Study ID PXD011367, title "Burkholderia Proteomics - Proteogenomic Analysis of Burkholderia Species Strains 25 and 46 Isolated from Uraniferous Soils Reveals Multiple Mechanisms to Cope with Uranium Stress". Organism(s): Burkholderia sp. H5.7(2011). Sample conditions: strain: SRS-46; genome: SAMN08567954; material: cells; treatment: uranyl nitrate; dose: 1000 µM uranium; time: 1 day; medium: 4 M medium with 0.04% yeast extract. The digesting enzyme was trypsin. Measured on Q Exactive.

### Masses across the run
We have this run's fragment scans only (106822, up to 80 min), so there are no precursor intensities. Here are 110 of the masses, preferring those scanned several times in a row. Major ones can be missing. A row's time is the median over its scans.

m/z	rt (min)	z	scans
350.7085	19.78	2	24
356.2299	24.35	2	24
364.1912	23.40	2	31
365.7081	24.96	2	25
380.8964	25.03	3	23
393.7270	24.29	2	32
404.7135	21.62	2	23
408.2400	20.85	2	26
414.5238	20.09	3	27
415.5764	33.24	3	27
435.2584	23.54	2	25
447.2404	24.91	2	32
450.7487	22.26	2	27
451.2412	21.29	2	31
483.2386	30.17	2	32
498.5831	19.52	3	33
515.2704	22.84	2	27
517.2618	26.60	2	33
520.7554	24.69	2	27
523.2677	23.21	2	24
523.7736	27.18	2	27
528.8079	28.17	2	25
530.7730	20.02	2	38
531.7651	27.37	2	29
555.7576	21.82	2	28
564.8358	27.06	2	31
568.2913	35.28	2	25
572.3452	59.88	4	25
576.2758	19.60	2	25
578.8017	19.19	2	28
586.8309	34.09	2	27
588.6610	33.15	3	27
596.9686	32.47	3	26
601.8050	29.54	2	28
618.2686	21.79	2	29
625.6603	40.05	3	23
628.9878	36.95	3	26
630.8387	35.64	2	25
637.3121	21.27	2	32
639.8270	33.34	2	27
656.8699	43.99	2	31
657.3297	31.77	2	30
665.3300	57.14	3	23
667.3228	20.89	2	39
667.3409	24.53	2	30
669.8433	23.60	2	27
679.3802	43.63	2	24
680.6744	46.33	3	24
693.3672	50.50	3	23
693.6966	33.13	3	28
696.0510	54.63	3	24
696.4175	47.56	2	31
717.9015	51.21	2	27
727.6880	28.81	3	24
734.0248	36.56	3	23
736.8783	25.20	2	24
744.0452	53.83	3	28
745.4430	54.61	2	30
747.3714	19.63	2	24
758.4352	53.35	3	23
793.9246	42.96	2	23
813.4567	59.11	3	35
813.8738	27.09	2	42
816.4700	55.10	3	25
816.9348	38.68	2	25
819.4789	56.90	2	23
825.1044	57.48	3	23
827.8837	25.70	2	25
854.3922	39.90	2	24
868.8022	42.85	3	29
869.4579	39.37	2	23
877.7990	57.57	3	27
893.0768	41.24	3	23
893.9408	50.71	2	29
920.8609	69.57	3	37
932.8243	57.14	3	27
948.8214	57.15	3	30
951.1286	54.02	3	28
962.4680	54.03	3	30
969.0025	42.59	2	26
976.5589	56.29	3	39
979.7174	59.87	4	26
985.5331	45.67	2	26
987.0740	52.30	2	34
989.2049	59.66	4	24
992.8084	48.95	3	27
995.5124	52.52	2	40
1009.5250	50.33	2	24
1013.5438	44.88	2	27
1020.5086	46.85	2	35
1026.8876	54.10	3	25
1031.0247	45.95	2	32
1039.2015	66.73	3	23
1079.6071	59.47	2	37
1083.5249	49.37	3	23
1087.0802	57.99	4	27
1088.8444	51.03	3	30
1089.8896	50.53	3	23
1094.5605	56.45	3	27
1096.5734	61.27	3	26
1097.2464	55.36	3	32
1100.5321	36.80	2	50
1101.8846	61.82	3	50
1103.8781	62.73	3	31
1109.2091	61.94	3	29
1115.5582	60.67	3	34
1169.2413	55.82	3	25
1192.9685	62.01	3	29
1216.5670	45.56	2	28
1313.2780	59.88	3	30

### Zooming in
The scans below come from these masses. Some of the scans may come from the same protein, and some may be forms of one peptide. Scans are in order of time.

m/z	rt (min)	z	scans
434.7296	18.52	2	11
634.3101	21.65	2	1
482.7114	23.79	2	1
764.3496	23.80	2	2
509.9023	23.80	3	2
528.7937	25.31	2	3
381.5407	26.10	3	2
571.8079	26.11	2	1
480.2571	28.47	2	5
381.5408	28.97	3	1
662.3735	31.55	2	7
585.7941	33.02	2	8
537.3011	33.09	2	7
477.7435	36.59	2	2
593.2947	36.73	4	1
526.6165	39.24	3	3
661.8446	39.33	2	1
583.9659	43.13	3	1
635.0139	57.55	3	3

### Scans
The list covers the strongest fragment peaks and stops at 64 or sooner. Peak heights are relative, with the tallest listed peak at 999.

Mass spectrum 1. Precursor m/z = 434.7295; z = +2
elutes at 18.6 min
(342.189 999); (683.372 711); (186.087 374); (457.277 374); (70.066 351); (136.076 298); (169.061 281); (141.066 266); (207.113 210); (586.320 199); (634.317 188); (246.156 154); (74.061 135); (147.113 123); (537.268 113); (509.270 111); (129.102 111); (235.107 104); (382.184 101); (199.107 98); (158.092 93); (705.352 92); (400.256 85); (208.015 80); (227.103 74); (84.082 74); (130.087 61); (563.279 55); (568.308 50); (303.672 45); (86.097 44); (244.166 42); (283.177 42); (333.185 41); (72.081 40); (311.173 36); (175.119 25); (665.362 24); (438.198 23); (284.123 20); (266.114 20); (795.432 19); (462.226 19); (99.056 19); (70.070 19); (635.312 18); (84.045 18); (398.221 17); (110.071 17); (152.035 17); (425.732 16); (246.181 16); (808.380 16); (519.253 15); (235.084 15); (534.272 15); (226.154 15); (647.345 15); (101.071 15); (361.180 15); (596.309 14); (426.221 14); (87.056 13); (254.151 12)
Sequence: ANPEGPGVK
How sure: firm
Other contenders: -
Source protein: Transketolase (BW685_06700, A0A1R1JGG5, Burkholderia ubonensis)
Interpreted peaks:
342.189: y7 2+
683.372: y7
186.087: b2
457.277: y5
70.066: imm. P
169.061: b2-NH3
586.320: y6
147.113: y1
537.268: PEGPGV internal
129.102: y1-H2O
199.107: PE-CO internal
158.092: a2
400.256: y4
227.103: PE internal
84.082: imm. K-NH3
130.087: y1-NH3
568.308: y6-H2O
333.185: y7-H2O 2+
72.081: imm. V
311.173: GPGV internal
665.362: y7-H2O
438.198: PEGPG internal
284.123: PEG internal
266.114: b3-NH3
84.045: imm. E-H2O
246.181: y2
426.221: parent-NH3 2+
87.056: imm. N
254.151: PGV internal

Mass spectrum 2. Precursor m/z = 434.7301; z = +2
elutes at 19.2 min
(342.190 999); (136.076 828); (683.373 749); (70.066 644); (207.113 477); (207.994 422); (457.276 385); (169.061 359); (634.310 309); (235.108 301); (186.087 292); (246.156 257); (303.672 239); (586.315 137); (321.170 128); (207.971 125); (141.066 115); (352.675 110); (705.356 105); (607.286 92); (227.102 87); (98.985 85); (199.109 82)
The same precursor as scan 1. Shared peaks include scan 1's b2, y5, y6, y7 and y7 2+.
Sequence: ANPEGPGVK
How sure: good
Other contenders: -
Source protein: Transketolase (BW685_06700, A0A1R1JGG5, Burkholderia ubonensis)
Interpreted peaks:
342.190: y7 2+
683.373: y7
70.066: imm. P
457.276: y5
169.061: b2-NH3
186.087: b2
586.315: y6
227.102: PE internal
199.109: PE-CO internal

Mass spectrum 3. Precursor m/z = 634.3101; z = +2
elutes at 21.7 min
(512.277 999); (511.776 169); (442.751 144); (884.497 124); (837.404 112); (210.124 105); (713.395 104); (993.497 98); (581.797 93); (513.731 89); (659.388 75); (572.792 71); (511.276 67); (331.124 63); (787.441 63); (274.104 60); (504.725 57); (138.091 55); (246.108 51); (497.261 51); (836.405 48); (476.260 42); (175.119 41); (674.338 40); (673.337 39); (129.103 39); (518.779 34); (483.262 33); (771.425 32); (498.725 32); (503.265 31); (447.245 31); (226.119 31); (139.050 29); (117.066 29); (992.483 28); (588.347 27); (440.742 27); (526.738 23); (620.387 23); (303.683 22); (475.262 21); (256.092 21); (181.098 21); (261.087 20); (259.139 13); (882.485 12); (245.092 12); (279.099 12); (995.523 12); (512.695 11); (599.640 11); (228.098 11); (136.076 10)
Sequence: not identified

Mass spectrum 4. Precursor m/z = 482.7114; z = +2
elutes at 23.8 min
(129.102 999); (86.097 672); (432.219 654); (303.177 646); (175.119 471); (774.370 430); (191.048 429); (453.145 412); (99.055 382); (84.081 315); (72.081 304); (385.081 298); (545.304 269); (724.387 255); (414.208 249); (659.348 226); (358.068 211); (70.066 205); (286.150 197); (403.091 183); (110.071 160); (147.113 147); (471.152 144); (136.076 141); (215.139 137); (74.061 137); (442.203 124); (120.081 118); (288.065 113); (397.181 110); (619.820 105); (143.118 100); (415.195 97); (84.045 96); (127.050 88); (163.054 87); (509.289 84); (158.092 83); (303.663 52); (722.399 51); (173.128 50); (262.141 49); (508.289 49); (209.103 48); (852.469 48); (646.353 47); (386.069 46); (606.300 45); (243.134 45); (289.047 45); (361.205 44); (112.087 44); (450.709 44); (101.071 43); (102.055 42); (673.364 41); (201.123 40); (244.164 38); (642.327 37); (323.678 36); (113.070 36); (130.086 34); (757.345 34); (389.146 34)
Sequence: none found

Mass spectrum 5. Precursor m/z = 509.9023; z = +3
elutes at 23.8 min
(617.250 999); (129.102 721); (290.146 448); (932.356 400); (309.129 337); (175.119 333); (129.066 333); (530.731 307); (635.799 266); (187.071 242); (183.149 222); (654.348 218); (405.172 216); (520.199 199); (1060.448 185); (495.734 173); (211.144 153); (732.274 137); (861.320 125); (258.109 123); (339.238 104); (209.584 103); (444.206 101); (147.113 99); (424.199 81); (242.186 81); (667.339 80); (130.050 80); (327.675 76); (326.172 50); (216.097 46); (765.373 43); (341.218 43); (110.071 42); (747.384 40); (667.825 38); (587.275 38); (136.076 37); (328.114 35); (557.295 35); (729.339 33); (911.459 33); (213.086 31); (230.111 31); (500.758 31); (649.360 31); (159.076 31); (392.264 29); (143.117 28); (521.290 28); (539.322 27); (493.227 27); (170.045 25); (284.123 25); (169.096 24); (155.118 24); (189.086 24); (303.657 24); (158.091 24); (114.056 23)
Sequence: AGEPLKADEPDDDR
How sure: firm
Other contenders: -
Source protein: Integration host factor subunit beta (ihfB, A0A1R1J4A4, Burkholderia ubonensis)
Interpreted peaks:
617.250: y5
290.146: y2
932.356: y8
309.129: y5 2+
175.119: y1
129.066: b2
530.731: y9 2+
635.799: y11 2+
187.071: GE internal
183.149: PL-CO internal
654.348: PLKADE internal
405.172: y3
520.199: y4
1060.448: y9
211.144: PL internal
861.320: y7
258.109: b3
339.238: PLK internal
444.206: KADE internal
424.199: y11 3+
242.186: LK internal
765.373: b8-NH3
587.275: y10 2+
328.114: PDD internal
213.086: PD internal
230.111: a3
649.360: b7-H2O
159.076: GE-CO internal
284.123: GEP internal
158.091: y1-NH3

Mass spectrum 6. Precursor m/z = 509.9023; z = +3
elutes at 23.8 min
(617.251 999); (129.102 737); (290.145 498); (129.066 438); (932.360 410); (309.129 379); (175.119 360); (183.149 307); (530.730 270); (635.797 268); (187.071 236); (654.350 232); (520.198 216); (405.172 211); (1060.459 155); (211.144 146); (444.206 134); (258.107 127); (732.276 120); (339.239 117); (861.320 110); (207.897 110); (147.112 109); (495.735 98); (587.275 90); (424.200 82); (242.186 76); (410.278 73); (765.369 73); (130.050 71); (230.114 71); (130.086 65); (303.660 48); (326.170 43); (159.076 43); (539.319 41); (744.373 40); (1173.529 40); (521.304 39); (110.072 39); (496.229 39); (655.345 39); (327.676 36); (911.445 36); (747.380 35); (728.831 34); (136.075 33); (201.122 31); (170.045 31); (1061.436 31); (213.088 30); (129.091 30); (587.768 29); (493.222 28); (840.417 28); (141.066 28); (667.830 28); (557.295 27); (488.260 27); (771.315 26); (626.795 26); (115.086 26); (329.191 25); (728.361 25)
Same precursor as scan 5 and at about the same time. The peaks in common include scan 5's y5 2+, y7, y8, y9, y9 2+, y10 2+, y11 2+ and y11 3+.
Sequence: AGEPLKADEPDDDR
How sure: firm
Other contenders: -
Source protein: Integration host factor subunit beta (ihfB, A0A1R1J4A4, Burkholderia ubonensis)
Interpreted peaks:
617.251: y5
290.145: y2
129.066: b2
932.360: y8
309.129: y5 2+
175.119: y1
183.149: PL-CO internal
530.730: y9 2+
635.797: y11 2+
187.071: GE internal
520.198: y4
405.172: y3
1060.459: y9
211.144: PL internal
444.206: KADE internal
258.107: b3
339.239: PLK internal
861.320: y7
587.275: y10 2+
424.200: y11 3+
242.186: LK internal
410.278: PLKA internal
765.369: b8-NH3
230.114: a3
159.076: GE-CO internal
1173.529: y10
911.445: b9
728.831: y13 2+
213.088: PD internal
626.795: y11-H2O 2+

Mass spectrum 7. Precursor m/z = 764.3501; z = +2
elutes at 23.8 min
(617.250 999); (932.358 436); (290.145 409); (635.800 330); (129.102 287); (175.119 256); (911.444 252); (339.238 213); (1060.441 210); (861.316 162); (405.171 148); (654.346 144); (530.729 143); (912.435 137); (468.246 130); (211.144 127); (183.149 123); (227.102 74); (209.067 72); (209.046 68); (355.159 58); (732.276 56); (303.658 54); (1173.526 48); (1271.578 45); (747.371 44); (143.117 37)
The same neutral mass as scan 5, in a different charge state and at about the same time. Shared peaks include that scan's y2, y3, y5, y7, y8, y9, y9 2+ and y11 2+.
Sequence: AGEPLKADEPDDDR
How sure: good
Other contenders: -
Source protein: Integration host factor subunit beta (ihfB, A0A1R1J4A4, Burkholderia ubonensis)
Interpreted peaks:
617.250: y5
932.358: y8
290.145: y2
635.800: y11 2+
175.119: y1
911.444: b9
339.238: PLK internal
1060.441: y9
861.316: y7
405.171: y3
654.346: PLKADE internal
530.729: y9 2+
468.246: b5
211.144: PL internal
183.149: PL-CO internal
227.102: EP internal
355.159: b4
1173.526: y10

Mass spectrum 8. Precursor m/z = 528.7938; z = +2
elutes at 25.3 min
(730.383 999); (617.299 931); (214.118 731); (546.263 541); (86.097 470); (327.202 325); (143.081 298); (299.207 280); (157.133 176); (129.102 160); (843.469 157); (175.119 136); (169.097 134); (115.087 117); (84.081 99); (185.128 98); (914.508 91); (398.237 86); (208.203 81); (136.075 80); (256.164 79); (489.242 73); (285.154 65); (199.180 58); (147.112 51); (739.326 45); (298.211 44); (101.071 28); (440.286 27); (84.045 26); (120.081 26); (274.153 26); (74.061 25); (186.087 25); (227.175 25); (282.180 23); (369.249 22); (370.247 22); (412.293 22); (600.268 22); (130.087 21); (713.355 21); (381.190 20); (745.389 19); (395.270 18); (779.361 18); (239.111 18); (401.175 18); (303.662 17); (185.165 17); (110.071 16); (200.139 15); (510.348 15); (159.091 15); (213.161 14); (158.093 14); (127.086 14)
Sequence: AAAIIAGANER
How sure: firm
Other contenders: -
Source protein: Transketolase (BW685_06700, A0A1R1JGG5, Burkholderia ubonensis)
Interpreted peaks:
730.383: y7
617.299: y6
214.118: b3
546.263: y5
86.097: imm. L/I
327.202: b4
143.081: b2
299.207: a4
157.133: AI-CO internal
843.469: y8
175.119: y1
115.087: a2
185.128: AI internal
914.508: y9
256.164: AAI internal
489.242: y4
199.180: II-CO internal
298.211: AII internal
440.286: b5
84.045: imm. E-H2O
186.087: AN internal
227.175: II internal
369.249: AAII internal
412.293: a5
600.268: y6-NH3
713.355: y7-NH3
401.175: y3-NH3
158.093: y1-NH3

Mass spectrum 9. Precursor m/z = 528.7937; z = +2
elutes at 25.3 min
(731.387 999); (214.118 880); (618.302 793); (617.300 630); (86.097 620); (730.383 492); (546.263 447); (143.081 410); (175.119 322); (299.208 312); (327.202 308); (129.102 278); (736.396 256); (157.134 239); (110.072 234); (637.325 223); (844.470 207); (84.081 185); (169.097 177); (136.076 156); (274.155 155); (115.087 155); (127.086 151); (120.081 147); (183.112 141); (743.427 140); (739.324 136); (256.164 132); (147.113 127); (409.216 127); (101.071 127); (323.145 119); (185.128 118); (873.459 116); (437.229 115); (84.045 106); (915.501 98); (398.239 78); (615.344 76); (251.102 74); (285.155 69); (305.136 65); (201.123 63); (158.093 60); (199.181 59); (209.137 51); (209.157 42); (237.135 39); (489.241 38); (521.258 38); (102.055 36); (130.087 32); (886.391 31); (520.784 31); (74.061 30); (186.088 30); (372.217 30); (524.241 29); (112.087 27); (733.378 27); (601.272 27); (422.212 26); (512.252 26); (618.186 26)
Same precursor as scan 8 and at about the same time. The peaks in common include scan 8's b2, b3, b4, y1, y4, y5, y6 and y7.
Sequence: AAAIIAGANER
How sure: firm
Other contenders: -
Source protein: Transketolase (BW685_06700, A0A1R1JGG5, Burkholderia ubonensis)
Interpreted peaks:
214.118: b3
617.300: y6
86.097: imm. L/I
730.383: y7
546.263: y5
143.081: b2
175.119: y1
299.208: a4
327.202: b4
736.396: b9-NH3
157.134: AI-CO internal
115.087: a2
256.164: AAI internal
185.128: AI internal
84.045: imm. E-H2O
158.093: y1-NH3
489.241: y4
102.055: imm. E
186.088: AN internal
112.087: imm. R-NH3

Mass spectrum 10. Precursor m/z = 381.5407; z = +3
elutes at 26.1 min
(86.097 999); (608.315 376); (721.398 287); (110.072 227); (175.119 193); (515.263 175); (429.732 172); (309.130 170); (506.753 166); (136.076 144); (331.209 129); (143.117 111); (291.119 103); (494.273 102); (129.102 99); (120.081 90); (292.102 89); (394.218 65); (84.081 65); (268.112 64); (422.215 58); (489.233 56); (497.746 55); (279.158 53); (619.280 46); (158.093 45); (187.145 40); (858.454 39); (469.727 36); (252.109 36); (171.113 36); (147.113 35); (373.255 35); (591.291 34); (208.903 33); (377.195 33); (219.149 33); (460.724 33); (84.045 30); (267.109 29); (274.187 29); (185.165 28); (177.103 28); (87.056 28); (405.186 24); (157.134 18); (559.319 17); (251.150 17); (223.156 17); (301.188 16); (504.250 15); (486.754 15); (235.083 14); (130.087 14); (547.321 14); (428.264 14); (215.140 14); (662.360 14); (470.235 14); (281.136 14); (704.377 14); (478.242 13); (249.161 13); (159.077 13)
Sequence: LGNHINYGVR
How sure: firm
Other contenders: -
Source protein: Transketolase (BW685_06700, A0A1R1JGG5, Burkholderia ubonensis)
Interpreted peaks:
86.097: imm. L/I
608.315: y5
721.398: y6
110.072: imm. H
175.119: y1
515.263: y9 2+
429.732: y7 2+
309.130: GNH internal
506.753: y9-NH3 2+
136.076: imm. Y
331.209: y3
143.117: a2
494.273: y4
394.218: a4
422.215: b4
158.093: y1-NH3
858.454: y7
252.109: NH internal
171.113: b2
591.291: y5-NH3
274.187: y2
87.056: imm. N
405.186: b4-NH3
251.150: HI internal
223.156: HI-CO internal
486.754: y8 2+
704.377: y6-NH3
478.242: y8-NH3 2+

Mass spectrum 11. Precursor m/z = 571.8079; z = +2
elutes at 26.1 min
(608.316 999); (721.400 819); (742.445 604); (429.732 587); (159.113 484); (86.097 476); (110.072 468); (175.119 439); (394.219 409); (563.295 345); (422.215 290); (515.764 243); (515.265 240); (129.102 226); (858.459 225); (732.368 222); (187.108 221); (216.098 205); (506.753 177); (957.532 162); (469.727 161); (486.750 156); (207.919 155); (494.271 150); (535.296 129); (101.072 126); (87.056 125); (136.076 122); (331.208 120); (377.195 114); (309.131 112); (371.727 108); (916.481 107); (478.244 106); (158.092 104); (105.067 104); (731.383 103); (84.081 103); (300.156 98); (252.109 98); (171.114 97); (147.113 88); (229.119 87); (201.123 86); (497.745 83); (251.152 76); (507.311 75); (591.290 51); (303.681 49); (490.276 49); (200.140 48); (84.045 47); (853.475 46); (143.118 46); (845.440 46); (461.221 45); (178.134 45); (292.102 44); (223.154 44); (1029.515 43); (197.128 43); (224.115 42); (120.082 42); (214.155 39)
The same neutral mass as scan 10, at another charge and at about the same time. Recurring here: scan 10's y3, y4, y5, y6, y7, y7 2+, y8 2+ and y9 2+.
Sequence: LGNHINYGVR
How sure: firm
Other contenders: -
Source protein: Transketolase (BW685_06700, A0A1R1JGG5, Burkholderia ubonensis)
Interpreted peaks:
608.316: y5
721.400: y6
429.732: y7 2+
86.097: imm. L/I
110.072: imm. H
175.119: y1
394.219: a4
563.295: parent-NH3 2+
422.215: b4
515.764: y9 2+ isotope
515.265: y9 2+
858.459: y7
506.753: y9-NH3 2+
486.750: y8 2+
494.271: y4
535.296: b5
87.056: imm. N
136.076: imm. Y
331.208: y3
309.131: GNH internal
478.244: y8-NH3 2+
158.092: y1-NH3
252.109: NH internal
171.114: b2
251.152: HI internal
591.290: y5-NH3
143.118: a2
223.154: HI-CO internal
1029.515: y9
224.115: NH-CO internal

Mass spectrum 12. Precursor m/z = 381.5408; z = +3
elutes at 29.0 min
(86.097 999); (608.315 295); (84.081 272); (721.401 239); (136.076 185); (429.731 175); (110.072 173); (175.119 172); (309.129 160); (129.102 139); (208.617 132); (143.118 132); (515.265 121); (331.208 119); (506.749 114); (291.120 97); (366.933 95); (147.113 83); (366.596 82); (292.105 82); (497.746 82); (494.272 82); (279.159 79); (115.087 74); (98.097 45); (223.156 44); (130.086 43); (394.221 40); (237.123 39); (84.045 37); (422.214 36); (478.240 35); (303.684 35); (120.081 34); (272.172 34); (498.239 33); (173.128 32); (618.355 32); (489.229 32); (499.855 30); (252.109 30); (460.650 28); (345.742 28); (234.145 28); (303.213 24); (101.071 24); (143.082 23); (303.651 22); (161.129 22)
The same precursor as scan 10, but 3 min later. Recurring here: that scan's b4, y1, y3, y4, y5, y6, y7 2+ and y9 2+.
Sequence: LGNHINYGVR
How sure: firm
Other contenders: -
Source protein: Transketolase (BW685_06700, A0A1R1JGG5, Burkholderia ubonensis)
Interpreted peaks:
86.097: imm. L/I
608.315: y5
721.401: y6
136.076: imm. Y
429.731: y7 2+
110.072: imm. H
175.119: y1
309.129: GNH internal
143.118: a2
515.265: y9 2+
331.208: y3
506.749: y9-NH3 2+
494.272: y4
394.221: a4
422.214: b4
478.240: y8-NH3 2+
252.109: NH internal

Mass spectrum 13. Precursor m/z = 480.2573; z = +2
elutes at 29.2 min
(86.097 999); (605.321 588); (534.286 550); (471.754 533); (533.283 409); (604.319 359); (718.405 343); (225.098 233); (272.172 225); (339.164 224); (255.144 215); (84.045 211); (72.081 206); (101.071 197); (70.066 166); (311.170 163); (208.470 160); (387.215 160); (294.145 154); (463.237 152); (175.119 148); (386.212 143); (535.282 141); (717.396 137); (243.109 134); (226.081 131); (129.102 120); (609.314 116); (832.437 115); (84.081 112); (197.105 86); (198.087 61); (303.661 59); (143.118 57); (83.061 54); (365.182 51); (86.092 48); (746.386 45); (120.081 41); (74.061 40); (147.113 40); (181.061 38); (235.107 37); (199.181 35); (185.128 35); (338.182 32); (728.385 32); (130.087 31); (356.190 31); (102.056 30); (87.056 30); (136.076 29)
Sequence: QNLAFNPR
How sure: firm
Other contenders: -
Source protein: Transketolase (BW685_06700, A0A1R1JGG5, Burkholderia ubonensis)
Interpreted peaks:
86.097: imm. L/I
533.283: y4
604.319: y5
225.098: b2-H2O
272.172: y2
339.164: b3-NH3
255.144: y2-NH3
84.045: imm. Q-NH3
101.071: a1
70.066: imm. P
175.119: y1
386.212: y3
717.396: y6
243.109: b2
226.081: b2-NH3
120.081: imm. F
185.128: LA internal
338.182: b3-H2O
356.190: b3
87.056: imm. N

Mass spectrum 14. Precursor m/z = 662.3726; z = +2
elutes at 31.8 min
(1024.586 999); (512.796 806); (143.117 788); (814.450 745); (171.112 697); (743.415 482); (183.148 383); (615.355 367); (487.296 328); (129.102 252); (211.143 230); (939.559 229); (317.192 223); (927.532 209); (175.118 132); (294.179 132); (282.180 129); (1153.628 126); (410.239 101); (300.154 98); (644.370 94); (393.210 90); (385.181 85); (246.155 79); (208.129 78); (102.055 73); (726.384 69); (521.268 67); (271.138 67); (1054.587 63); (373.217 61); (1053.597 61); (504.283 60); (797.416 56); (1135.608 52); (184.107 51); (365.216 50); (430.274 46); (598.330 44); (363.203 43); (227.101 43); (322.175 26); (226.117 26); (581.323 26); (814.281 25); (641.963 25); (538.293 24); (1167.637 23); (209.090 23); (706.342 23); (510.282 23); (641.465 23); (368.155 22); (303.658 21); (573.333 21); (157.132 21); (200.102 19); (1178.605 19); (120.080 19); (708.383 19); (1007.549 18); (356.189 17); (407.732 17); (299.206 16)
Sequence: AVEPLAQQGIAAR
How sure: firm
Other contenders: -
Source protein: Transketolase (BW685_06700, A0A1R1JGG5, Burkholderia ubonensis)
Interpreted peaks:
1024.586: y10
512.796: y10 2+
143.117: a2
814.450: y8
171.112: b2
743.415: y7
183.148: PL-CO internal
615.355: y6
487.296: y5
211.143: PL internal
317.192: y3
927.532: y9
175.118: y1
282.180: PLA internal
1153.628: y11
410.239: PLAQ internal
300.154: b3
385.181: AQQG internal
246.155: y2
102.055: imm. E
726.384: y7-NH3
504.283: y10-NH3 2+
797.416: y8-NH3
1135.608: y11-H2O
430.274: y4
598.330: y6-NH3
227.101: EP internal
581.323: b6
538.293: PLAQQ internal
209.090: EP-H2O internal
200.102: AQ internal
1007.549: b10
407.732: y8 2+

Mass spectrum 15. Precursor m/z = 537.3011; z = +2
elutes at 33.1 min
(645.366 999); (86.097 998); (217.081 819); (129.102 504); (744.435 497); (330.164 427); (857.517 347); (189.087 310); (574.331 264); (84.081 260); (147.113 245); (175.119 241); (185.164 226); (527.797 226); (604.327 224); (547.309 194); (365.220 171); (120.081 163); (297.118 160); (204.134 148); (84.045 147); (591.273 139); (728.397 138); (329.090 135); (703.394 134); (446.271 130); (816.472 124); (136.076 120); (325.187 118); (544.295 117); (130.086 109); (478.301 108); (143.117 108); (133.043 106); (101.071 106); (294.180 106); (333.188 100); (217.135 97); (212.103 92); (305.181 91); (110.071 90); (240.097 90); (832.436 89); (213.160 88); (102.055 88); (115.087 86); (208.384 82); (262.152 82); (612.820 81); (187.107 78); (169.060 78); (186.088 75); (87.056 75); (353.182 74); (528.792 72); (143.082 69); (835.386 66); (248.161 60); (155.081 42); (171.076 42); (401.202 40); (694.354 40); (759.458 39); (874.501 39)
Sequence: SELVAQLASR
How sure: firm
Other contenders: -
Source protein: Integration host factor subunit beta (ihfB, A0A1R1J4A4, Burkholderia ubonensis)
Interpreted peaks:
645.366: y6
86.097: imm. L/I
217.081: b2
744.435: y7
330.164: b3
857.517: y8
189.087: a2
574.331: y5
175.119: y1
185.164: LV-CO internal
84.045: imm. E-H2O
446.271: y4
101.071: imm. Q
333.188: y3
213.160: LV internal
102.055: imm. E
262.152: y2
528.792: parent-NH3 2+

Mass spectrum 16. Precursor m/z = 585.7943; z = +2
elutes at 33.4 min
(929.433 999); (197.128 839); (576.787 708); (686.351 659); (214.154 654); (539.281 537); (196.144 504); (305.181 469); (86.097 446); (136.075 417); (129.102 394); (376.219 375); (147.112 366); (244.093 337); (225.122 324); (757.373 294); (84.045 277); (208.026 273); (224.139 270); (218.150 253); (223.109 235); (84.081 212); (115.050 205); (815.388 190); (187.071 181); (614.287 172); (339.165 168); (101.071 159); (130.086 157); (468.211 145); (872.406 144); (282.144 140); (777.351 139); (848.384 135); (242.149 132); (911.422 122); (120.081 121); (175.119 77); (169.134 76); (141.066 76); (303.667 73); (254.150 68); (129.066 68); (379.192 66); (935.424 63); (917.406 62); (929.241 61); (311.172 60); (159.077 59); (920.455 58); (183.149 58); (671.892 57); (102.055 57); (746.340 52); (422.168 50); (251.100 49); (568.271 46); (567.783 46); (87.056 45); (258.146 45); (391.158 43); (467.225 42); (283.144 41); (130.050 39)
Sequence: unidentified

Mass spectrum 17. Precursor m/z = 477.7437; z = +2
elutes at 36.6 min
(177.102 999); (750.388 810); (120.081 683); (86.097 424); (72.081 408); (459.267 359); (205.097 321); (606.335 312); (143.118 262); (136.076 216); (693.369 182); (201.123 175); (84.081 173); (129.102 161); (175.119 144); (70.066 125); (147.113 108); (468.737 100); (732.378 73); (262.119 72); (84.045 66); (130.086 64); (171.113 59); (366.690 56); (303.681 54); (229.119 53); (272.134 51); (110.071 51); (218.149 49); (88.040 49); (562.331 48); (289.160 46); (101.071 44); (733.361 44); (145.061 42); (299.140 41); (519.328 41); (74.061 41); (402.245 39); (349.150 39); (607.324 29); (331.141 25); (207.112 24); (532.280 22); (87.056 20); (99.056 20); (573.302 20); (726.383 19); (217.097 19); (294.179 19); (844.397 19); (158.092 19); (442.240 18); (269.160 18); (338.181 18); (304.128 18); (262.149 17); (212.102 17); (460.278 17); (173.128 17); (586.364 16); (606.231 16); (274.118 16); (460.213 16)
Sequence: GFGSFGLNR
How sure: firm
Other contenders: -
Source protein: Integration host factor subunit beta (ihfB, A0A1R1J4A4, Burkholderia ubonensis)
Interpreted peaks:
177.102: a2
750.388: y7
120.081: imm. F
86.097: imm. L/I
459.267: y4
205.097: b2
606.335: y5
143.118: GL-CO internal
693.369: y6
175.119: y1
468.737: parent-H2O 2+
732.378: y7-H2O
262.119: b3
171.113: GL internal
366.690: y7-H2O 2+
272.134: y2-NH3
289.160: y2
733.361: y7-NH3
145.061: GS internal
402.245: y3
349.150: b4
331.141: b4-H2O
87.056: imm. N
158.092: y1-NH3
442.240: y4-NH3
338.181: y6-H2O 2+

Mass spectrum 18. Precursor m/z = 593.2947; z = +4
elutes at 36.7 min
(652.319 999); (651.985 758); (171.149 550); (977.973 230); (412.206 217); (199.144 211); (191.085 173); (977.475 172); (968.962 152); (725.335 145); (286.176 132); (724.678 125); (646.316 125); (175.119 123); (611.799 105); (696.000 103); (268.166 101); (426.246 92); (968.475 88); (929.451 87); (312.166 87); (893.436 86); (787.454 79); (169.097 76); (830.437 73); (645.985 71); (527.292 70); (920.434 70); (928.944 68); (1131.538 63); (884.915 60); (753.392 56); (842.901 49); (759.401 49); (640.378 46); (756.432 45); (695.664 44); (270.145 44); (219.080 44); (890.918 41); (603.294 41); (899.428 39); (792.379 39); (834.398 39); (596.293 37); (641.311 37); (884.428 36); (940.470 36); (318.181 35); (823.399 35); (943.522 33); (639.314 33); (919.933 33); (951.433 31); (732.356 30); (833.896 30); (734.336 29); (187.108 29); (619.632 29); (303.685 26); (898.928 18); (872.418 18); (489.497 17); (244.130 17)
Sequence: VVSMPATTVFDRQDAEYRER
How sure: firm
Other contenders: -
Source protein: Transketolase (BW685_06700, A0A1R1JGG5, Burkholderia ubonensis)
Interpreted peaks:
652.319: y16 3+ isotope
651.985: y16 3+
171.149: a2
977.973: y16 2+ isotope
412.206: y6 2+
199.144: b2
191.085: SM-CO internal
977.475: y16 2+
968.962: y16-NH3 2+
286.176: b3
724.678: y18 3+
175.119: y1
611.799: y9 2+
696.000: y17 3+ isotope
268.166: b3-H2O
968.475: y16-H2O 2+
929.451: y15 2+ isotope
312.166: y4 2+
893.436: y14 2+
169.097: PA internal
920.434: y15-H2O 2+ isotope
928.944: y15 2+
884.915: y14-NH3 2+
842.901: y13 2+
695.664: y17 3+
270.145: PAT internal
219.080: SM internal
603.294: y9-NH3 2+
792.379: y12 2+
834.398: y13-NH3 2+
884.428: y14-H2O 2+
823.399: y6
919.933: y15-H2O 2+
833.896: y13-H2O 2+
734.336: y11-NH3 2+
187.108: VS internal
619.632: y15 3+

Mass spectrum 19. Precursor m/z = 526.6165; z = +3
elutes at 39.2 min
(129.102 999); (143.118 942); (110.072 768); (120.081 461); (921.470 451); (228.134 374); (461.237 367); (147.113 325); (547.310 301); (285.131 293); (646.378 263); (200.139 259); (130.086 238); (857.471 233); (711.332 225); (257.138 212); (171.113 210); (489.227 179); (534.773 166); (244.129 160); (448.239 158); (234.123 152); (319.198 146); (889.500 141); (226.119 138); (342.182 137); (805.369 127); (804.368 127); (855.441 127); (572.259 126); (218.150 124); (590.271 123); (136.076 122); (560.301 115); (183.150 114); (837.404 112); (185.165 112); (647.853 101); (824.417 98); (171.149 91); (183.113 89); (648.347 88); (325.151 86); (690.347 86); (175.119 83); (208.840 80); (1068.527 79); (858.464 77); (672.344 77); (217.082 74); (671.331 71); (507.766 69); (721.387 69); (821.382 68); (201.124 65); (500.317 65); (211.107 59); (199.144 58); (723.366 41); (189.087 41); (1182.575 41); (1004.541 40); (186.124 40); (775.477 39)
Sequence: HFGFTVDKVVETAK
How sure: firm
Other contenders: -
Source protein: Transketolase (BW685_06700, A0A1R1JGG5, Burkholderia ubonensis)
Interpreted peaks:
129.102: y1-H2O
110.072: imm. H
120.081: imm. F
147.113: y1
547.310: y5
285.131: b2
646.378: y6
200.139: y2-H2O
130.086: y1-NH3
257.138: a2
489.227: b4
448.239: y4
319.198: y3
889.500: y8
805.369: b7 isotope
804.368: b7
572.259: b5-H2O
218.150: y2
590.271: b5
671.331: b6-H2O
201.124: y2-NH3

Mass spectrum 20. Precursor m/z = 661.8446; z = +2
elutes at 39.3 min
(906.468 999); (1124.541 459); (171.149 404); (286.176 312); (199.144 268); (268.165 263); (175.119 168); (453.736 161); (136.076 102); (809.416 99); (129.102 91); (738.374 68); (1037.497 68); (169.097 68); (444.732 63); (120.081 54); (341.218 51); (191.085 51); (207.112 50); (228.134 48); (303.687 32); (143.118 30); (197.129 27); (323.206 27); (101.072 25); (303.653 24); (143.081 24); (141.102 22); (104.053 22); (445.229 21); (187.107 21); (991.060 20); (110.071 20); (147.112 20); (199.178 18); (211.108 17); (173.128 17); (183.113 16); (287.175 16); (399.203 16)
Relative to scan 18, the neutral mass is about 1047.48 Da lighter. The peaks in common include that scan's b2, b3 and y1. Shifted by that mass, divided by the ion's charge: that scan's y16 2+ to 453.736 (y8 2+ here).
Sequence: VVSMPATTVFDR
How sure: firm
Other contenders: -
Source protein: Transketolase (BW685_06700, A0A1R1JGG5, Burkholderia ubonensis)
Interpreted peaks:
906.468: y8
1124.541: y10
171.149: a2
286.176: b3
199.144: b2
268.165: b3-H2O
175.119: y1
453.736: y8 2+
809.416: y7
738.374: y6
1037.497: y9
169.097: PA internal
444.732: y8-H2O 2+
120.081: imm. F
141.102: PA-CO internal
104.053: imm. M
445.229: y8-NH3 2+
187.107: VS internal
399.203: b4-H2O

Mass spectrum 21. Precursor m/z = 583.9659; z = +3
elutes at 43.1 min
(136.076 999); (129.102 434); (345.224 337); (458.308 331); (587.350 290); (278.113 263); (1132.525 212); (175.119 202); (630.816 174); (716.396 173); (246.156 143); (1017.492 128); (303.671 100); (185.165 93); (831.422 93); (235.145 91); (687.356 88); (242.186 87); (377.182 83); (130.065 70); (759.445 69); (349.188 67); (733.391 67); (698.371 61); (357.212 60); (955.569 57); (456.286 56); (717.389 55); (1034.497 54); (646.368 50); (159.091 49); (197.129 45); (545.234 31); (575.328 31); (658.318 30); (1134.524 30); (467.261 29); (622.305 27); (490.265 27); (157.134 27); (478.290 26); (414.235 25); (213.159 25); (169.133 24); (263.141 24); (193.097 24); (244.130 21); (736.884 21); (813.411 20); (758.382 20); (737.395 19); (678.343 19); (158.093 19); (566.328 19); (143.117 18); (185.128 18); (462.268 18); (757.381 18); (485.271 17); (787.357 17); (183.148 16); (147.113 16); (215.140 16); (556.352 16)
Sequence: GGYVLKDWDEEIVAR
How sure: firm
Other contenders: -
Source protein: Transketolase (BW685_06700, A0A1R1JGG5, Burkholderia ubonensis)
Interpreted peaks:
136.076: imm. Y
345.224: y3
458.308: y4
587.350: y5
278.113: b3
1132.525: y9
175.119: y1
630.816: y10 2+
716.396: y6
246.156: y2
1017.492: y8
185.165: VL-CO internal
831.422: y7
235.145: YV-CO internal
687.356: y11 2+
242.186: LK internal
377.182: b4
349.188: a4
733.391: b7
357.212: LKD internal
1034.497: b9
159.091: imm. W
545.234: KDWD internal
622.305: y10-NH3 2+
490.265: b5
213.159: VL internal
263.141: YV internal
244.130: KD internal
736.884: y12 2+
813.411: y7-H2O
158.093: y1-NH3
462.268: a5

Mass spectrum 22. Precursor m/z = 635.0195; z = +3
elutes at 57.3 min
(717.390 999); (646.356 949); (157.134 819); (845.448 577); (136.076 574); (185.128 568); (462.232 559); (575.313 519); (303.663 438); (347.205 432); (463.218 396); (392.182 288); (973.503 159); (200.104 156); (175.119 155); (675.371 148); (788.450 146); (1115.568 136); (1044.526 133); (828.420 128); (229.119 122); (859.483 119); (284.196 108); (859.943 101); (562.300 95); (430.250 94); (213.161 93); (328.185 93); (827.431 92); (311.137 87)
Sequence: ALYDIVLAAQQAAIDATR
How sure: firm
Other contenders: -
Source protein: Xaa-Pro aminopeptidase (C5615_03555, A0A2S8J483, Burkholderia cepacia)
Interpreted peaks:
717.390: y7
646.356: y6
157.134: a2
845.448: y8
136.076: imm. Y
185.128: b2
462.232: y4
575.313: y5
347.205: y3
463.218: b4
392.182: LYD internal
973.503: y9
200.104: AQ internal
175.119: y1
675.371: b6
788.450: b7
1115.568: y11
1044.526: y10
828.420: y8-NH3
229.119: DI internal
859.483: b8
284.196: VLA internal
859.943: y16 2+
213.161: IV internal
328.185: DIV internal
827.431: y8-H2O

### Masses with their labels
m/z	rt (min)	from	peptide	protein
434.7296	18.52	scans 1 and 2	ANPEGPGVK	Transketolase (A0A1R1JGG5)
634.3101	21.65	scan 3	unknown	-
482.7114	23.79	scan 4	unknown	-
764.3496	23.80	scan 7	AGEPLKADEPDDDR	ihfB
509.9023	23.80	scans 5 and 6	AGEPLKADEPDDDR	ihfB
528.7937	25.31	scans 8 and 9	AAAIIAGANER	Transketolase (A0A1R1JGG5)
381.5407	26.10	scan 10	LGNHINYGVR	Transketolase (A0A1R1JGG5)
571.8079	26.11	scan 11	LGNHINYGVR	Transketolase (A0A1R1JGG5)
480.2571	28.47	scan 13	QNLAFNPR	Transketolase (A0A1R1JGG5)
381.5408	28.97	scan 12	LGNHINYGVR	Transketolase (A0A1R1JGG5)
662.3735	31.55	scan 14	AVEPLAQQGIAAR	Transketolase (A0A1R1JGG5)
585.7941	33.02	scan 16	unknown	-
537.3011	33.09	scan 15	SELVAQLASR	ihfB
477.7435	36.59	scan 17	GFGSFGLNR	ihfB
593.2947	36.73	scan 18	VVSMPATTVFDRQDAEYRER	Transketolase (A0A1R1JGG5)
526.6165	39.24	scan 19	HFGFTVDKVVETAK	Transketolase (A0A1R1JGG5)
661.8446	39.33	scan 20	VVSMPATTVFDR	Transketolase (A0A1R1JGG5)
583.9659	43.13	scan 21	GGYVLKDWDEEIVAR	Transketolase (A0A1R1JGG5)
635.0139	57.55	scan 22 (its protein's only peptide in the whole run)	ALYDIVLAAQQAAIDATR	Xaa-Pro aminopeptidase (A0A2S8J483) (rests on one peptide)

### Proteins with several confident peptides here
- Scans 1, 2, 8, 9, 10, 11, 12, 13, 14, 18, 19, 20 and 21: 9 peptides of Transketolase (BW685_06700, A0A1R1JGG5, Burkholderia ubonensis). These scans cover residues 360-370, 417-435, 545-552, 563-577, 594-626 and 673-686 of its 690 residues.
- Scans 5, 6, 7, 15 and 17: 3 peptides of Integration host factor subunit beta (ihfB, A0A1R1J4A4, Burkholderia ubonensis). These scans cover residues 4-13, 47-55 and 94-107 of its 107 residues.